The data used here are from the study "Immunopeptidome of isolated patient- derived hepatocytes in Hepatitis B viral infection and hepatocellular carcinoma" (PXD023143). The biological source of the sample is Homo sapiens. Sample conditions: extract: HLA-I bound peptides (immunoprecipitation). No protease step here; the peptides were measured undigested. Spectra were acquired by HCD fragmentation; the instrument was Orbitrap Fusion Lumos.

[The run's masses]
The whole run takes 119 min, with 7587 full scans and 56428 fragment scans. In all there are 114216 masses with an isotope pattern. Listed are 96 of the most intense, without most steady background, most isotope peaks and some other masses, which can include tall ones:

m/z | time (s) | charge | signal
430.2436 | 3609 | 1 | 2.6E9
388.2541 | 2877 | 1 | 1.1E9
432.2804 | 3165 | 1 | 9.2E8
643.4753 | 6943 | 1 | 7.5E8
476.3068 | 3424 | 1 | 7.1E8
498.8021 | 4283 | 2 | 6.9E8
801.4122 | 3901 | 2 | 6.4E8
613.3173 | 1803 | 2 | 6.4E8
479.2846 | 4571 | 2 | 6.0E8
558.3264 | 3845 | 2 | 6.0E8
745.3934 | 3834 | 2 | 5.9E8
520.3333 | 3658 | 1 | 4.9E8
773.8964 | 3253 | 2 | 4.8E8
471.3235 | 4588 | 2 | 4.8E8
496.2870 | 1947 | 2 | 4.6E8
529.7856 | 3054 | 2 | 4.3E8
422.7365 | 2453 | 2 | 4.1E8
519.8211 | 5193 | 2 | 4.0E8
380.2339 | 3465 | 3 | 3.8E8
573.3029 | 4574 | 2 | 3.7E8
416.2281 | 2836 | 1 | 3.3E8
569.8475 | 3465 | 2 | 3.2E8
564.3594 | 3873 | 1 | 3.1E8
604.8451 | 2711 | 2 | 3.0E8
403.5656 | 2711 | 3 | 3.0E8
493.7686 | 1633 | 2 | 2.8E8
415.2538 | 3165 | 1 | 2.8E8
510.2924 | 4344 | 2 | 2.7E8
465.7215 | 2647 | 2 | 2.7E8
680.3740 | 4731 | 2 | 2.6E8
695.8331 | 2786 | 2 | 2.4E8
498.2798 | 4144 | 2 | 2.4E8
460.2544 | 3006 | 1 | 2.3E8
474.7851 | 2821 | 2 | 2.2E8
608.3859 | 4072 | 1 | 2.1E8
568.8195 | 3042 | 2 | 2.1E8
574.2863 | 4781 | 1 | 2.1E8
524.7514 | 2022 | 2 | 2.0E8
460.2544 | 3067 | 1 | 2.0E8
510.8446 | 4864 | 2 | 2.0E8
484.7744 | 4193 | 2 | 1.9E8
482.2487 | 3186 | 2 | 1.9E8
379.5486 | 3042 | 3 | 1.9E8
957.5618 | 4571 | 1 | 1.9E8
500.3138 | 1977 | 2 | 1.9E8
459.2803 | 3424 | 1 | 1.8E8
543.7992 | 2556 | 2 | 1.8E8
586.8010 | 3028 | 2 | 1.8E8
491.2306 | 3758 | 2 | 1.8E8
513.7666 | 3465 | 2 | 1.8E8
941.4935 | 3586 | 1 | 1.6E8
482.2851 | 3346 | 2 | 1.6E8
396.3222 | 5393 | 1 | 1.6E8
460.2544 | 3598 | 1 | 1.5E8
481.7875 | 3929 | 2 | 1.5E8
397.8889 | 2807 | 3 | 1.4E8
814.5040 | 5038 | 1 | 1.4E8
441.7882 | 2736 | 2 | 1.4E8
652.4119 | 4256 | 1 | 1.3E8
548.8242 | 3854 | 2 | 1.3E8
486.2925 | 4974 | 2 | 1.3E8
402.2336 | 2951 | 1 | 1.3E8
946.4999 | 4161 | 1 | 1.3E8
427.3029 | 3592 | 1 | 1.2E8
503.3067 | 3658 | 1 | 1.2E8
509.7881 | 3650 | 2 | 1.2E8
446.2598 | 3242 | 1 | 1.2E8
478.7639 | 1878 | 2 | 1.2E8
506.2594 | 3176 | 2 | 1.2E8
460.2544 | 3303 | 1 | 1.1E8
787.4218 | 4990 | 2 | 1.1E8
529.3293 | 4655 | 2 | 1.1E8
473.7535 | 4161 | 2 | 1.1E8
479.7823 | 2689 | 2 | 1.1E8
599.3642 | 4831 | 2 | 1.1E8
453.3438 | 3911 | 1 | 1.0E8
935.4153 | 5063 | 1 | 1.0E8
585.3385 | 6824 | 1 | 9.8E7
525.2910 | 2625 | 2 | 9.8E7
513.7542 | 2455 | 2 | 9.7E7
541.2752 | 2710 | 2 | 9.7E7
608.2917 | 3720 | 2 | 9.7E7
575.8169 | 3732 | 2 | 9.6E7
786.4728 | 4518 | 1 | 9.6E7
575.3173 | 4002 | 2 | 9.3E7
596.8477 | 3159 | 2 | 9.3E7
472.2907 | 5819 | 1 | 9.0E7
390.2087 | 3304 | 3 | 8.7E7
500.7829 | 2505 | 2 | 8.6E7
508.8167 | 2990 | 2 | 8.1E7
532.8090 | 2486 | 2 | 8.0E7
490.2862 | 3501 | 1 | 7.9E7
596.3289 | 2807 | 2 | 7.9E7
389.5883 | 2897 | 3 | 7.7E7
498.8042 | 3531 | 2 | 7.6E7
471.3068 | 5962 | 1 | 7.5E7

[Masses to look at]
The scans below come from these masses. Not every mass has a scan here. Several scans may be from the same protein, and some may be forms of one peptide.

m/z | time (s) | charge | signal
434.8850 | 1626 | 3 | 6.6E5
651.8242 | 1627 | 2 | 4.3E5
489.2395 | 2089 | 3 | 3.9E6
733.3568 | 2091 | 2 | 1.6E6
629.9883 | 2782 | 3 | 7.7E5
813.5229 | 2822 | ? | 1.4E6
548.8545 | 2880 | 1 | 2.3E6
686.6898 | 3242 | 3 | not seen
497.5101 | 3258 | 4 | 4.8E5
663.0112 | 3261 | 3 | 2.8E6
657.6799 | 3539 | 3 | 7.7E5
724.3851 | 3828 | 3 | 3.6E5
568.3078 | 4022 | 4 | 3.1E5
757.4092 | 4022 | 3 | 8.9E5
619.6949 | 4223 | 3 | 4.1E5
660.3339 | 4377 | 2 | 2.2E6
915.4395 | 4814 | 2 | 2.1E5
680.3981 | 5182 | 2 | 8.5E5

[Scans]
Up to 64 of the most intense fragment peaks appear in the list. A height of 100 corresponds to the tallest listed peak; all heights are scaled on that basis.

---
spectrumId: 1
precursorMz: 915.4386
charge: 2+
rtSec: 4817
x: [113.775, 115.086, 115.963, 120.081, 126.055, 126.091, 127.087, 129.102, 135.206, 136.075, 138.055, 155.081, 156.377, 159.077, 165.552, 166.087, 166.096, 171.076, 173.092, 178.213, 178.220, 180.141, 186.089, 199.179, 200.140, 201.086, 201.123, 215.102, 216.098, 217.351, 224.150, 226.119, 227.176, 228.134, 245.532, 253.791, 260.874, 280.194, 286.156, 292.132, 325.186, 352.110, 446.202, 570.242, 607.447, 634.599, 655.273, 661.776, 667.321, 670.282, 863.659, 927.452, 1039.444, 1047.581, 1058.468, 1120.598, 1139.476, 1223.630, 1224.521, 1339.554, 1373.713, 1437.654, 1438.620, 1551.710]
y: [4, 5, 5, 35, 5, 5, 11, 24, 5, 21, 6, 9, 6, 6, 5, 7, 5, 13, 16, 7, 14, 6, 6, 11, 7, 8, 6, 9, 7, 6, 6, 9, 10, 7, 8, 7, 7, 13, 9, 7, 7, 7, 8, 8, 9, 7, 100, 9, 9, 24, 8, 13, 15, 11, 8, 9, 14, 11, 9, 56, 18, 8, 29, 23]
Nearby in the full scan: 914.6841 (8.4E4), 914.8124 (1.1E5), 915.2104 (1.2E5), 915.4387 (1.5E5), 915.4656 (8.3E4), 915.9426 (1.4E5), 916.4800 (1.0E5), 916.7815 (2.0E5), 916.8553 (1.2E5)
Fragment annotation: 166.087 -> y1 +F, 201.086 -> b2 +AE, 667.321 -> b5 +YFR, 1039.444 -> b8 +DQE, 1224.521 -> b10 +GQ, 1339.554 -> b11 +D, 670.282 -> b11²⁺, 1438.620 -> b12 +V, 1551.710 -> b13 +L, 661.776 -> b11-NH3²⁺, 173.092 -> a2, 120.081 -> F immonium, 136.075 -> Y immonium
Best hit: AEYFRDQEGQDVLLF, high, 99%

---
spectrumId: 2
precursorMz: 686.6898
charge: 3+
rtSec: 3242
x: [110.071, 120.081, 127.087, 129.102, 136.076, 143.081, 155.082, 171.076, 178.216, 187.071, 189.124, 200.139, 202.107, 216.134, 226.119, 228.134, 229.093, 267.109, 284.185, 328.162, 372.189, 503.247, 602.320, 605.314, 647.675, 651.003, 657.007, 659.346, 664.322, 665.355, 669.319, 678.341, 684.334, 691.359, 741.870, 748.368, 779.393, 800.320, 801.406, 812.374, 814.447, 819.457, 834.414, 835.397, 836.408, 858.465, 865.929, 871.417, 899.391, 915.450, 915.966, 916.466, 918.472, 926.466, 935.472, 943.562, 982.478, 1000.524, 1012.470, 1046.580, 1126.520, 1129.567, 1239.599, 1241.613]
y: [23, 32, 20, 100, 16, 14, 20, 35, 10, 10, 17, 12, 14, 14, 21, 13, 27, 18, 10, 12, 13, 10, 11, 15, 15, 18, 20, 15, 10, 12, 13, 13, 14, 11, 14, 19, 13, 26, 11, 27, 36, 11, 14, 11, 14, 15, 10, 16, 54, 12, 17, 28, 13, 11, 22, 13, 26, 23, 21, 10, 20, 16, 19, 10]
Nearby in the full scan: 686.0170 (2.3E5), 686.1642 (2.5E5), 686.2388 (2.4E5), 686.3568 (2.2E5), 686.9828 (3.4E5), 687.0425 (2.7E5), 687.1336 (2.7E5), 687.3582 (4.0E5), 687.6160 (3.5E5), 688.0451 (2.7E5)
Fragment annotation: 189.124 -> y2 +VA, 691.359 -> y7, 819.457 -> y8 +K, 1046.580 -> y10 +NL, 267.109 -> b2 +HE, 800.320 -> b7, 899.391 -> b8 +V, 1012.470 -> b9 +I, 1126.520 -> b10 +N, 1239.599 -> b11 +L, 741.870 -> b13²⁺ +KD, 871.417 -> b16²⁺ +ATS, 935.472 -> b17²⁺ +K, 814.447 -> y16-NH3²⁺, 835.397 -> b8-CH4SO, 926.466 -> b17-H2O²⁺, 665.355 -> precursor-CH4SO³⁺, 110.071 -> H immonium
Best hit: HEM(ox)IESGVINLKDATSKVA, high, 99%

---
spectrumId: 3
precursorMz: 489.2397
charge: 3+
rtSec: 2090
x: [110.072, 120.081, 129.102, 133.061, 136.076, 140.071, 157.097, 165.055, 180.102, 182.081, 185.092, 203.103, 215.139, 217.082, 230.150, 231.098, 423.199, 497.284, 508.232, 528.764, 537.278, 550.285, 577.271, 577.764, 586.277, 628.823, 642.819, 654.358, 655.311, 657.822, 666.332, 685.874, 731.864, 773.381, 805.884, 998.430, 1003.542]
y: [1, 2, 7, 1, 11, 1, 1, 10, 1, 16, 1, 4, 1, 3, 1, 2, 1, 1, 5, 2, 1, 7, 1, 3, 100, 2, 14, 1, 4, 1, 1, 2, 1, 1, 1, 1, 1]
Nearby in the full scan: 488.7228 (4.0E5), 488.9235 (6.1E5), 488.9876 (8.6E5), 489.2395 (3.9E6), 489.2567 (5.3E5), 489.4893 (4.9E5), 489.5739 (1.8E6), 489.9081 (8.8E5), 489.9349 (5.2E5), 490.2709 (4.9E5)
Fragment annotation: 182.081 -> y1 +Y, 655.311 -> y11²⁺, 157.097 -> b2 +GV, 528.764 -> b10²⁺, 586.277 -> b11²⁺ +D, 642.819 -> b12²⁺ +L, 577.271 -> b11-H2O²⁺, 577.764 -> b11-NH3²⁺, 129.102 -> a2, 136.076 -> Y immonium
Best hit: GVGERTREGNDLY, fairly high, 90%

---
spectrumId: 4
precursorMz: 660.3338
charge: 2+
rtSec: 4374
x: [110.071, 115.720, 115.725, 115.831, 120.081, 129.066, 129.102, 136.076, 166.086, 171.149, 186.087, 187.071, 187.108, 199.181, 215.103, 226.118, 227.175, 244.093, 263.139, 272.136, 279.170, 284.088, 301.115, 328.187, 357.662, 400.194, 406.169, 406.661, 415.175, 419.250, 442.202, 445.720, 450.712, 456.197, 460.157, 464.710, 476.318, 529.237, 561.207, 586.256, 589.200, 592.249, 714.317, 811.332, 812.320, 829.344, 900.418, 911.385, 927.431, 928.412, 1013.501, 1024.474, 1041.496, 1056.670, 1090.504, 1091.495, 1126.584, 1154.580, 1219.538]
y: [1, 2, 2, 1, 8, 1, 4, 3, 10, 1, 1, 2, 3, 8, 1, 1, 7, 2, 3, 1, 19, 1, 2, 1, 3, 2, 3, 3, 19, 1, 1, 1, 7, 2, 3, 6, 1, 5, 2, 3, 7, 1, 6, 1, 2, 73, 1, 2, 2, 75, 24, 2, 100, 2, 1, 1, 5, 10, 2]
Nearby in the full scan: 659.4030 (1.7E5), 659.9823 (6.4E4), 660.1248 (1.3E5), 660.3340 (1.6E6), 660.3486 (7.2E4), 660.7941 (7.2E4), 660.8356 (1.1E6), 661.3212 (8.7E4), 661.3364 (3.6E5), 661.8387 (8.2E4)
Compared with scan 1, this peptide measures about 510.21 Da lighter. Recurring here: scan 1's y1. Moved by the same mass, divided by the ion's charge: scan 1's b8 to 529.237 (b4 here), b10 to 714.317 (b6 here), b11 to 829.344 (b7 here), b11²⁺ to 415.175 (b7²⁺ here), b12 to 928.412 (b8 here).
Fragment annotation: 166.086 -> y1 +F, 279.170 -> y2 +L, 272.136 -> b2 +RD, 400.194 -> b3 +Q, 529.237 -> b4 +E, 586.256 -> b5 +G, 714.317 -> b6 +Q, 357.662 -> b6²⁺, 829.344 -> b7 +D, 415.175 -> b7²⁺, 928.412 -> b8 +V, 464.710 -> b8²⁺, 1041.496 -> b9 +L, 1154.580 -> b10 +L, 811.332 -> b7-H2O, 812.320 -> b7-NH3, 406.169 -> b7-H2O²⁺, 406.661 -> b7-NH3²⁺, 911.385 -> b8-NH3, 456.197 -> b8-NH3²⁺, 1024.474 -> b9-NH3, 900.418 -> a8, 1013.501 -> a9, 1126.584 -> a10, 186.087 -> int(GQ), 187.071 -> int(EG), 187.108 -> int(DV-CO), 199.181 -> int(LL-CO), 215.103 -> int(DV), 227.175 -> int(LL), 244.093 -> int(DQ), 301.115 -> int(GQD), 328.187 -> int(DVL), 120.081 -> F immonium
Best hit: RDQEGQDVLLF, high, 99%

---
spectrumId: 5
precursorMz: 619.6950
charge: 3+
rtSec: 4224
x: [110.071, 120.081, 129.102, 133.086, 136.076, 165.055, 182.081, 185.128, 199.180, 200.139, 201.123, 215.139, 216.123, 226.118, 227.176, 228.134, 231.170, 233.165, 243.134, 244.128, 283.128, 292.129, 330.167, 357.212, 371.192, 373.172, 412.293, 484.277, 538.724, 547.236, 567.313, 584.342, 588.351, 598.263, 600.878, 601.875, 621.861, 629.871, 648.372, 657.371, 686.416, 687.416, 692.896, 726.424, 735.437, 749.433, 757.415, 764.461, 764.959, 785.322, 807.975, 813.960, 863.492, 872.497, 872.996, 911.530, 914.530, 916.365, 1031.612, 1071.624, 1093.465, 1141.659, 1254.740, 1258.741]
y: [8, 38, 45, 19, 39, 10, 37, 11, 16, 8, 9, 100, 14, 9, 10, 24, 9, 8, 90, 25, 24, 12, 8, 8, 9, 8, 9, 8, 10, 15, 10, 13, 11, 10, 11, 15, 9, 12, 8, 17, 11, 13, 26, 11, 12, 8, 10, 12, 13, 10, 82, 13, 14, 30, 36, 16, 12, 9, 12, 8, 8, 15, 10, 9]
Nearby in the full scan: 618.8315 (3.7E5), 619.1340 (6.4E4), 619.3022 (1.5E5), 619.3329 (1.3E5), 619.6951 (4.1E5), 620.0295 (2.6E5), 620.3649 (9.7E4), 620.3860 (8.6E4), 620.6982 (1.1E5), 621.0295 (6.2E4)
Fragment annotation: 231.170 -> y2 +LV, 1031.612 -> y10, 1258.741 -> y12 +NL, 629.871 -> y12²⁺, 686.416 -> y13²⁺ +I, 764.461 -> y15²⁺ +GV, 807.975 -> y16²⁺ +S, 872.497 -> y17²⁺ +E, 243.134 -> b2 +IE, 330.167 -> b3 +S, 813.960 -> b16²⁺, 863.492 -> y17-H2O²⁺, 215.139 -> a2, 226.118 -> int(SGV-H2O), 244.128 -> int(SGV), 357.212 -> int(LKD), 373.172 -> int(ESGV), 412.293 -> int(KVAL), 764.959 -> y15²⁺+i, 872.996 -> y17²⁺+i
Best hit: IESGVINLKDATSKVALV, fairly high, 90%

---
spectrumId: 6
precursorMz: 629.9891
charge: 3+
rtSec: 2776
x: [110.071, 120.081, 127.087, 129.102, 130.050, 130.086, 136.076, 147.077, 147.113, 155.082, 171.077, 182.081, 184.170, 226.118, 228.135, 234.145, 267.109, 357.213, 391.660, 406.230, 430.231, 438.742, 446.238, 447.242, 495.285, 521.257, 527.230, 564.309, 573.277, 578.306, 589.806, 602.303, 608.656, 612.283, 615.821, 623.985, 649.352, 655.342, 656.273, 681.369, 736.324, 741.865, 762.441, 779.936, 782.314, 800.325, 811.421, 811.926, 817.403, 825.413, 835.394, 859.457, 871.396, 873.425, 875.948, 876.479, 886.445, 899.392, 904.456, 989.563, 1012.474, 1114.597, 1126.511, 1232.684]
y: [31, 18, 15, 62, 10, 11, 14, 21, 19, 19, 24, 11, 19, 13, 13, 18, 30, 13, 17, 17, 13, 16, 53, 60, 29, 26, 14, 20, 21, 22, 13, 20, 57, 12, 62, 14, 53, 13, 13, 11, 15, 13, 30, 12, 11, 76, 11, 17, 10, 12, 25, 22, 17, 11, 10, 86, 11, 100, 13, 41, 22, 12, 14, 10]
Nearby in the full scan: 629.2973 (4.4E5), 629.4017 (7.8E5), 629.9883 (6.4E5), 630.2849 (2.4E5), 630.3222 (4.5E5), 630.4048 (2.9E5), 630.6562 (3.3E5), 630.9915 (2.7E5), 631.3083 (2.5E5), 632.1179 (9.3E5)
Relative to scan 2, the neutral mass is about 170.10 Da lighter. Shared peaks include that scan's b2, b7, b8, b9, b10 and b13²⁺. Moved by the same mass: scan 2's y7 to 521.257 (y5 here), y8 to 649.352 (y6 here), y10 to 876.479 (y8 here).
Fragment annotation: 147.113 -> y1 +K, 234.145 -> y2 +S, 406.230 -> y4 +AT, 521.257 -> y5 +D, 649.352 -> y6 +K, 762.441 -> y7 +L, 876.479 -> y8 +N, 438.742 -> y8²⁺, 989.563 -> y9 +I, 495.285 -> y9²⁺, 1232.684 -> y12 +SGV, 681.369 -> y13²⁺ +E, 811.421 -> y15²⁺ +M(ox)I, 875.948 -> y16²⁺ +E, 267.109 -> b2 +HE, 527.230 -> b4 +M(ox)I, 656.273 -> b5 +E, 800.325 -> b7 +SG, 899.392 -> b8 +V, 1012.474 -> b9 +I, 1126.511 -> b10 +N, 741.865 -> b13²⁺ +LKD, 129.102 -> y1-H2O, 130.086 -> y1-NH3, 859.457 -> y8-NH3, 430.231 -> y8-NH3²⁺, 736.324 -> b7-CH4SO, 782.314 -> b7-H2O, 391.660 -> b7-H2O²⁺, 835.394 -> b8-CH4SO, 871.396 -> a8, 608.656 -> precursor-CH4SO³⁺, 623.985 -> precursor-H2O³⁺, 228.135 -> int(IN), 357.213 -> int(LKD), 110.071 -> H immonium, 811.926 -> y15²⁺+i
Best hit: HEM(ox)IESGVINLKDATSK, high, 99%

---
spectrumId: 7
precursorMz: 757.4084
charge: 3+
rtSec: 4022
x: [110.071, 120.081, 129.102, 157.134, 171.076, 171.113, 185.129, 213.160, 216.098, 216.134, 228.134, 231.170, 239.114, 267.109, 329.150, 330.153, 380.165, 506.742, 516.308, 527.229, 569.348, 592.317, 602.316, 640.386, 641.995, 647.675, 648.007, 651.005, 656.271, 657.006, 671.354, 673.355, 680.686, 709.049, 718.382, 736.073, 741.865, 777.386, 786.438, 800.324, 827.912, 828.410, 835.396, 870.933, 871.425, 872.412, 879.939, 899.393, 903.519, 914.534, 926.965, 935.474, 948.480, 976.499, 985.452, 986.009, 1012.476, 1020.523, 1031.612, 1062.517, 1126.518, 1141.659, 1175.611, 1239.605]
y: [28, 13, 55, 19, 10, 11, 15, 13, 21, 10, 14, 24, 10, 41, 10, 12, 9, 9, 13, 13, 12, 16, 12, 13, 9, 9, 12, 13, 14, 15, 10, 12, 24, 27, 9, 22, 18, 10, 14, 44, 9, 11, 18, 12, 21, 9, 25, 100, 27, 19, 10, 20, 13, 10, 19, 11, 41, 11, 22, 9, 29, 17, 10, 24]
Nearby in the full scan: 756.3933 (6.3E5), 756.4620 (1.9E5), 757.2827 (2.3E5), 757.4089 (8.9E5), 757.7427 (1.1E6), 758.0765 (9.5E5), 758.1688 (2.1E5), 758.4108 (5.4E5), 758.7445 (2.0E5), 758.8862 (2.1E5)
Relative to scan 2, the neutral mass is about 212.16 Da heavier. Recurring here: that scan's b7, b8, b9, b10, b11, b13²⁺, b16²⁺ and b17²⁺. Shifted by that mass: that scan's y7 to 903.519 (y9 here), y8 to 1031.612 (y10 here).
Fragment annotation: 231.170 -> y2 +LV, 903.519 -> y9, 1031.612 -> y10 +K, 516.308 -> y10²⁺, 267.109 -> b2 +HE, 527.229 -> b4 +M(ox)I, 656.271 -> b5 +E, 800.324 -> b7 +SG, 899.393 -> b8 +V, 1012.476 -> b9 +I, 506.742 -> b9²⁺, 1126.518 -> b10 +N, 1239.605 -> b11 +L, 741.865 -> b13²⁺ +KD, 777.386 -> b14²⁺ +A, 827.912 -> b15²⁺ +T, 871.425 -> b16²⁺ +S, 935.474 -> b17²⁺ +K, 1020.523 -> b19²⁺ +VA, 213.160 -> y2-H2O, 835.396 -> b8-CH4SO, 948.480 -> b9-CH4SO, 1062.517 -> b10-CH4SO, 1175.611 -> b11-CH4SO, 926.965 -> b17-NH3²⁺, 976.499 -> b18-NH3²⁺, 239.114 -> a2, 736.073 -> precursor-CH4SO³⁺, 157.134 -> int(AL-CO), 171.113 -> int(VA), 185.129 -> int(AL), 216.134 -> int(SK), 228.134 -> int(IN), 110.071 -> H immonium, 828.410 -> b15²⁺+i
Best hit: HEM(ox)IESGVINLKDATSKVALV, high, 99%

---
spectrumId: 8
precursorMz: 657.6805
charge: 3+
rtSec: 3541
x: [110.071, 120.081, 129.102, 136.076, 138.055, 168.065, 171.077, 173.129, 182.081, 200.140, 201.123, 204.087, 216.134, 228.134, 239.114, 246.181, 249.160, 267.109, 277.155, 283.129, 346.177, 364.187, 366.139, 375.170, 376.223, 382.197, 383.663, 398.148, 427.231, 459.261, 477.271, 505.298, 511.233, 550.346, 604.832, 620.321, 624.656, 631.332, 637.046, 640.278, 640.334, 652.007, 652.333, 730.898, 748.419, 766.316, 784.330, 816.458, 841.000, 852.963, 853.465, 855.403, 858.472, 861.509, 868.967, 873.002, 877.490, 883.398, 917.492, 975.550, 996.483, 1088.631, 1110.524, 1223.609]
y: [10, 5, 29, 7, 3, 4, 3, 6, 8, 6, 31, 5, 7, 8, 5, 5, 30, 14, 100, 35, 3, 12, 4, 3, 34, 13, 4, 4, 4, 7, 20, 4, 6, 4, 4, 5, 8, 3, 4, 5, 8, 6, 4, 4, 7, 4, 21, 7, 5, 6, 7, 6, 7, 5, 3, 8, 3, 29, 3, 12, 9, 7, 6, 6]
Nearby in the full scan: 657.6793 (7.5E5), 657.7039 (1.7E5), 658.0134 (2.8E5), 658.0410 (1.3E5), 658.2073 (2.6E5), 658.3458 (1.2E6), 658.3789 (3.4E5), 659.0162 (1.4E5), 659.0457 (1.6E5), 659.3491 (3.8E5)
Relative to scan 6, this peptide measures about 83.07 Da heavier. Recurring here: scan 6's b2. Shifted by that mass, divided by the ion's charge: scan 6's b7 to 883.398 (b8 here), y15²⁺ to 852.963 (y16²⁺ here), y16²⁺ to 917.492 (y17²⁺ here).
Fragment annotation: 246.181 -> y2 +KV, 505.298 -> y5 +ATS, 620.321 -> y6 +D, 748.419 -> y7 +K, 861.509 -> y8 +L, 975.550 -> y9 +N, 1088.631 -> y10 +I, 730.898 -> y14²⁺, 852.963 -> y16²⁺ +MI, 917.492 -> y17²⁺ +E, 267.109 -> b2 +HE, 398.148 -> b3 +M, 511.233 -> b4 +I, 640.278 -> b5 +E, 784.330 -> b7 +SG, 883.398 -> b8 +V, 996.483 -> b9 +I, 1110.524 -> b10 +N, 1223.609 -> b11 +L, 766.316 -> b7-H2O, 383.663 -> b7-H2O²⁺, 239.114 -> a2, 855.403 -> a8, 652.007 -> precursor-NH3³⁺, 110.071 -> H immonium, 853.465 -> y16²⁺+i
Best hit: HEMIESGVINLKDATSKV, high, 99%

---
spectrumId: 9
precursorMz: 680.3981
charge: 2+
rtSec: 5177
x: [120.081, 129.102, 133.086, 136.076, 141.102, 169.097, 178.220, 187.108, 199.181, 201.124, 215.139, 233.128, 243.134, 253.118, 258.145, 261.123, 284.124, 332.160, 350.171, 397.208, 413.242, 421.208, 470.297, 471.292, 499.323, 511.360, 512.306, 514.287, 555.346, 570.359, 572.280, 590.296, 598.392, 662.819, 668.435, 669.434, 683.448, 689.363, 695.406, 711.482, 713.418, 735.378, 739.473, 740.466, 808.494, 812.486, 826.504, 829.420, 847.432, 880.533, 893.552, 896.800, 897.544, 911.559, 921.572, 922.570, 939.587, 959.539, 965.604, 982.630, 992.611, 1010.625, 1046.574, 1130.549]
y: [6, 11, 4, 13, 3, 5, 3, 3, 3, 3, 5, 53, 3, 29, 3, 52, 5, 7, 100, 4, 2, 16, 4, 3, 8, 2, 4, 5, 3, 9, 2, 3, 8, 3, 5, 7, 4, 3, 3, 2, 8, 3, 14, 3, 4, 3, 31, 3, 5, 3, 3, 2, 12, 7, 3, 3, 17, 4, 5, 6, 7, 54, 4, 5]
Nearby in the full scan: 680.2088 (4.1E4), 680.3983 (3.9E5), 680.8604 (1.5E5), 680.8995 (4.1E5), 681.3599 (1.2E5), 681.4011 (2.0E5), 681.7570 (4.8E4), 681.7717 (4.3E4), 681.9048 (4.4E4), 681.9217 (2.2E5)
Fragment annotation: 253.118 -> y2 +YA, 350.171 -> y3 +P, 421.208 -> y4 +A, 499.323 -> b5, 598.392 -> b6 +V, 713.418 -> b7 +D, 826.504 -> b8 +L, 939.587 -> b9 +L, 470.297 -> b9²⁺, 1010.625 -> b10 +A, 332.160 -> y3-H2O, 695.406 -> b7-H2O, 808.494 -> b8-H2O, 921.572 -> b9-H2O, 992.611 -> b10-H2O, 982.630 -> a10, 141.102 -> int(AP-CO), 169.097 -> int(AP), 233.128 -> int(PY-CO), 261.123 -> int(PY), 413.242 -> int(DLLA), 136.076 -> Y immonium, 922.570 -> b9-H2O+i
Best hit: TGIKVVDLLAPYA, high, 99%

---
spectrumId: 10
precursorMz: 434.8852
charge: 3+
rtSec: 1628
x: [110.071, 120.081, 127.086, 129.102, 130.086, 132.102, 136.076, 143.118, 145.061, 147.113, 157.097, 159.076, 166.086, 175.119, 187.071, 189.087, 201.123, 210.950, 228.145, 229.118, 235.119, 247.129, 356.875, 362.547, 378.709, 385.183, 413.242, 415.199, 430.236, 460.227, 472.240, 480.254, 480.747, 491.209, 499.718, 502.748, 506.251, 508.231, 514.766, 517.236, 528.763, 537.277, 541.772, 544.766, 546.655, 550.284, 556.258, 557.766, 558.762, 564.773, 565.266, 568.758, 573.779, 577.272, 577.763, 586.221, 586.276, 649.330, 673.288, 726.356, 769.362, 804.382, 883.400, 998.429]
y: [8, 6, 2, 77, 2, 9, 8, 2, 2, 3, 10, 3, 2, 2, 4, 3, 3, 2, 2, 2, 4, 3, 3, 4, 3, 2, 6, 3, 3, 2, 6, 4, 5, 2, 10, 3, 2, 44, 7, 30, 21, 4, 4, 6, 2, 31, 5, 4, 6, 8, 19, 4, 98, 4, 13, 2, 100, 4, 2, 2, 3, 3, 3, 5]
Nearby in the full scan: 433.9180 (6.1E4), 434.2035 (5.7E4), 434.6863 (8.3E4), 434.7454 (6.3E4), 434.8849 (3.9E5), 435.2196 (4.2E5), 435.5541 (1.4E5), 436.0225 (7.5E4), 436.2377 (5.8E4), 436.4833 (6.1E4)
Relative to scan 3, the neutral mass is about 163.06 Da lighter. The peaks in common include that scan's b2, b10²⁺ and b11²⁺. Shifted by that mass, divided by the ion's charge: scan 3's y11²⁺ to 573.779 (y10²⁺ here).
Fragment annotation: 132.102 -> y1 +L, 247.129 -> y2 +D, 804.382 -> y7, 480.747 -> y8²⁺ +R, 573.779 -> y10²⁺ +GE, 157.097 -> b2 +GV, 378.709 -> b7²⁺, 528.763 -> b10²⁺ +EGN, 586.276 -> b11²⁺ +D, 229.118 -> y2-H2O, 564.773 -> y10-H2O²⁺, 565.266 -> y10-NH3²⁺, 577.272 -> b11-H2O²⁺, 577.763 -> b11-NH3²⁺, 129.102 -> a2, 159.076 -> int(GE-CO), 187.071 -> int(GE)
Best hit: GVGERTREGNDL, high, 99%

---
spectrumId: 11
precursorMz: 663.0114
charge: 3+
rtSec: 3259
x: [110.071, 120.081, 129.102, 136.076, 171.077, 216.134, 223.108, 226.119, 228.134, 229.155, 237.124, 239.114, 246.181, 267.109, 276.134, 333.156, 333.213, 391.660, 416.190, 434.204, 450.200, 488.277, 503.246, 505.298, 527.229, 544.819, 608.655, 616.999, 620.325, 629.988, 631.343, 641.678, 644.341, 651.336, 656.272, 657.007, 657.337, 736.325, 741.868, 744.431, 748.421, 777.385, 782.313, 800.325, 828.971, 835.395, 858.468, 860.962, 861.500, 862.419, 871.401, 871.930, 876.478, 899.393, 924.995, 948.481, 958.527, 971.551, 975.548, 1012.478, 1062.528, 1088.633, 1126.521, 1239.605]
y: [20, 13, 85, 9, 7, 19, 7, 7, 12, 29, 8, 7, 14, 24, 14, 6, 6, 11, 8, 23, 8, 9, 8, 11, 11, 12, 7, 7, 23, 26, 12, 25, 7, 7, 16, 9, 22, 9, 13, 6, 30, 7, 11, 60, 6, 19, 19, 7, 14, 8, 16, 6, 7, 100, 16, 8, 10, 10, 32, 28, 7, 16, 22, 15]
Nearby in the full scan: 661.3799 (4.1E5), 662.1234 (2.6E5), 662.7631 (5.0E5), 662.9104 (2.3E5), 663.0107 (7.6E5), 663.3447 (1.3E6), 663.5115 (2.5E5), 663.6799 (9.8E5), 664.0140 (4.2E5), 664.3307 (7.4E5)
Compared with scan 8, the neutral mass is about 15.99 Da heavier. Recurring here: scan 8's b2, y2, y5, y6, y7, y8, y9 and y10. Shifted by that mass: scan 8's b4 to 527.229, b5 to 656.272, b7 to 800.325, b8 to 899.393, b9 to 1012.478.
Fragment annotation: 246.181 -> y2 +KV, 333.213 -> y3 +S, 505.298 -> y5 +AT, 620.325 -> y6 +D, 748.421 -> y7 +K, 861.500 -> y8 +L, 975.548 -> y9 +N, 488.277 -> y9²⁺, 1088.633 -> y10 +I, 544.819 -> y10²⁺, 860.962 -> y16²⁺, 267.109 -> b2 +HE, 527.229 -> b4 +M(ox)I, 656.272 -> b5 +E, 800.325 -> b7 +SG, 899.393 -> b8 +V, 450.200 -> b8²⁺, 1012.478 -> b9 +I, 1126.521 -> b10 +N, 1239.605 -> b11 +L, 741.868 -> b13²⁺ +KD, 777.385 -> b14²⁺ +A, 229.155 -> y2-NH3, 958.527 -> y9-NH3, 736.325 -> b7-CH4SO, 782.313 -> b7-H2O, 391.660 -> b7-H2O²⁺, 835.395 -> b8-CH4SO, 948.481 -> b9-CH4SO, 1062.528 -> b10-CH4SO, 862.419 -> b16-H2O²⁺, 239.114 -> a2, 871.401 -> a8, 641.678 -> precursor-CH4SO³⁺, 657.007 -> precursor-H2O³⁺, 657.337 -> precursor-NH3³⁺, 216.134 -> int(SK), 228.134 -> int(IN), 110.071 -> H immonium
Best hit: HEM(ox)IESGVINLKDATSKV, high, 99%

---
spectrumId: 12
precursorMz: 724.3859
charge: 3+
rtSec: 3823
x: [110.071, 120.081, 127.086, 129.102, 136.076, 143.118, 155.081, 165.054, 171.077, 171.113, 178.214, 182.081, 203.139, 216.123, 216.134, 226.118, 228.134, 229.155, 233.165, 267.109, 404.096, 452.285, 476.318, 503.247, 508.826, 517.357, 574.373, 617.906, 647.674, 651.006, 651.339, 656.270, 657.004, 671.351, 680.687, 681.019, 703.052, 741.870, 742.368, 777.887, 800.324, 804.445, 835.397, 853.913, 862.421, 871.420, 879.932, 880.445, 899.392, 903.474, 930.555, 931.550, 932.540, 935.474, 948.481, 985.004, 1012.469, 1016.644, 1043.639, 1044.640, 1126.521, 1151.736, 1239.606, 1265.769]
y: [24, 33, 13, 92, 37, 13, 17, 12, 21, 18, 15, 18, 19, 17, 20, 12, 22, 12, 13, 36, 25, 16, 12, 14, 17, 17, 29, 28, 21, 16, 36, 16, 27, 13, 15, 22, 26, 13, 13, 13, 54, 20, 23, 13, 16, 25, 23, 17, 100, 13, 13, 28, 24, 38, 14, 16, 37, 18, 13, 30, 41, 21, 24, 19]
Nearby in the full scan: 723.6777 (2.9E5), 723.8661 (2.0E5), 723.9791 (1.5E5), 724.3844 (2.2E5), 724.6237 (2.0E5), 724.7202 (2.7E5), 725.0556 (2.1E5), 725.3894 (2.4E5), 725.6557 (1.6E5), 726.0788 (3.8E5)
Relative to scan 7, the neutral mass is about 99.07 Da lighter. Recurring here: scan 7's b7, b8, b9, b10, b11, b13²⁺, b16²⁺ and b17²⁺. Shifted by that mass: that scan's y9 to 804.445 (y8 here), y10 to 932.540 (y9 here).
Fragment annotation: 203.139 -> y2 +AL, 804.445 -> y8, 932.540 -> y9 +K, 267.109 -> b2 +HE, 656.270 -> b5 +M(ox)IE, 800.324 -> b7 +SG, 899.392 -> b8 +V, 1012.469 -> b9 +I, 1126.521 -> b10 +N, 1239.606 -> b11 +L, 741.870 -> b13²⁺ +KD, 871.420 -> b16²⁺ +ATS, 935.474 -> b17²⁺ +K, 985.004 -> b18²⁺ +V, 835.397 -> b8-CH4SO, 948.481 -> b9-CH4SO, 862.421 -> b16-H2O²⁺, 703.052 -> precursor-CH4SO³⁺, 110.071 -> H immonium, 742.368 -> b13²⁺+i
Best hit: HEM(ox)IESGVINLKDATSKVAL, high, 99%

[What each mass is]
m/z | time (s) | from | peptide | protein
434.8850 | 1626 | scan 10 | GVGERTREGNDL | ATP5F1B
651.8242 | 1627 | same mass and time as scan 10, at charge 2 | GVGERTREGNDL | ATP5F1B
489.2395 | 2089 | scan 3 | GVGERTREGNDLY | ATP5F1B
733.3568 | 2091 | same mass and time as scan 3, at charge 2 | GVGERTREGNDLY | ATP5F1B
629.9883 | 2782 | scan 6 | HEM(ox)IESGVINLKDATSK | ATP5F1B
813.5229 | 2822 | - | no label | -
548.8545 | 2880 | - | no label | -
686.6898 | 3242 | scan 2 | HEM(ox)IESGVINLKDATSKVA | ATP5F1B
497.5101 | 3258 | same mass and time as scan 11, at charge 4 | HEM(ox)IESGVINLKDATSKV | ATP5F1B
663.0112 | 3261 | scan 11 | HEM(ox)IESGVINLKDATSKV | ATP5F1B
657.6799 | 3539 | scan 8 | HEMIESGVINLKDATSKV | ATP5F1B
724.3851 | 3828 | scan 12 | HEM(ox)IESGVINLKDATSKVAL | ATP5F1B
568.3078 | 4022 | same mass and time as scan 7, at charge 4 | HEM(ox)IESGVINLKDATSKVALV | ATP5F1B
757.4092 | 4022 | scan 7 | HEM(ox)IESGVINLKDATSKVALV | ATP5F1B
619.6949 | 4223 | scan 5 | IESGVINLKDATSKVALV | ATP5F1B
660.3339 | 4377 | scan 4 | RDQEGQDVLLF | ATP5F1B
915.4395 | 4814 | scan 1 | AEYFRDQEGQDVLLF | ATP5F1B
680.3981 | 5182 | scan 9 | TGIKVVDLLAPYA | ATP5F1B

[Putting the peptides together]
- Scans 1, 2, 3, 4, 5, 6, 7, 8, 9, 10, 11 and 12: 11 peptides of ATP synthase F(1) complex subunit beta, mitochondrial (ATP5F1B, P06576). These scans cover residues 185-197, 235-268 and 290-304 of its 529 residues.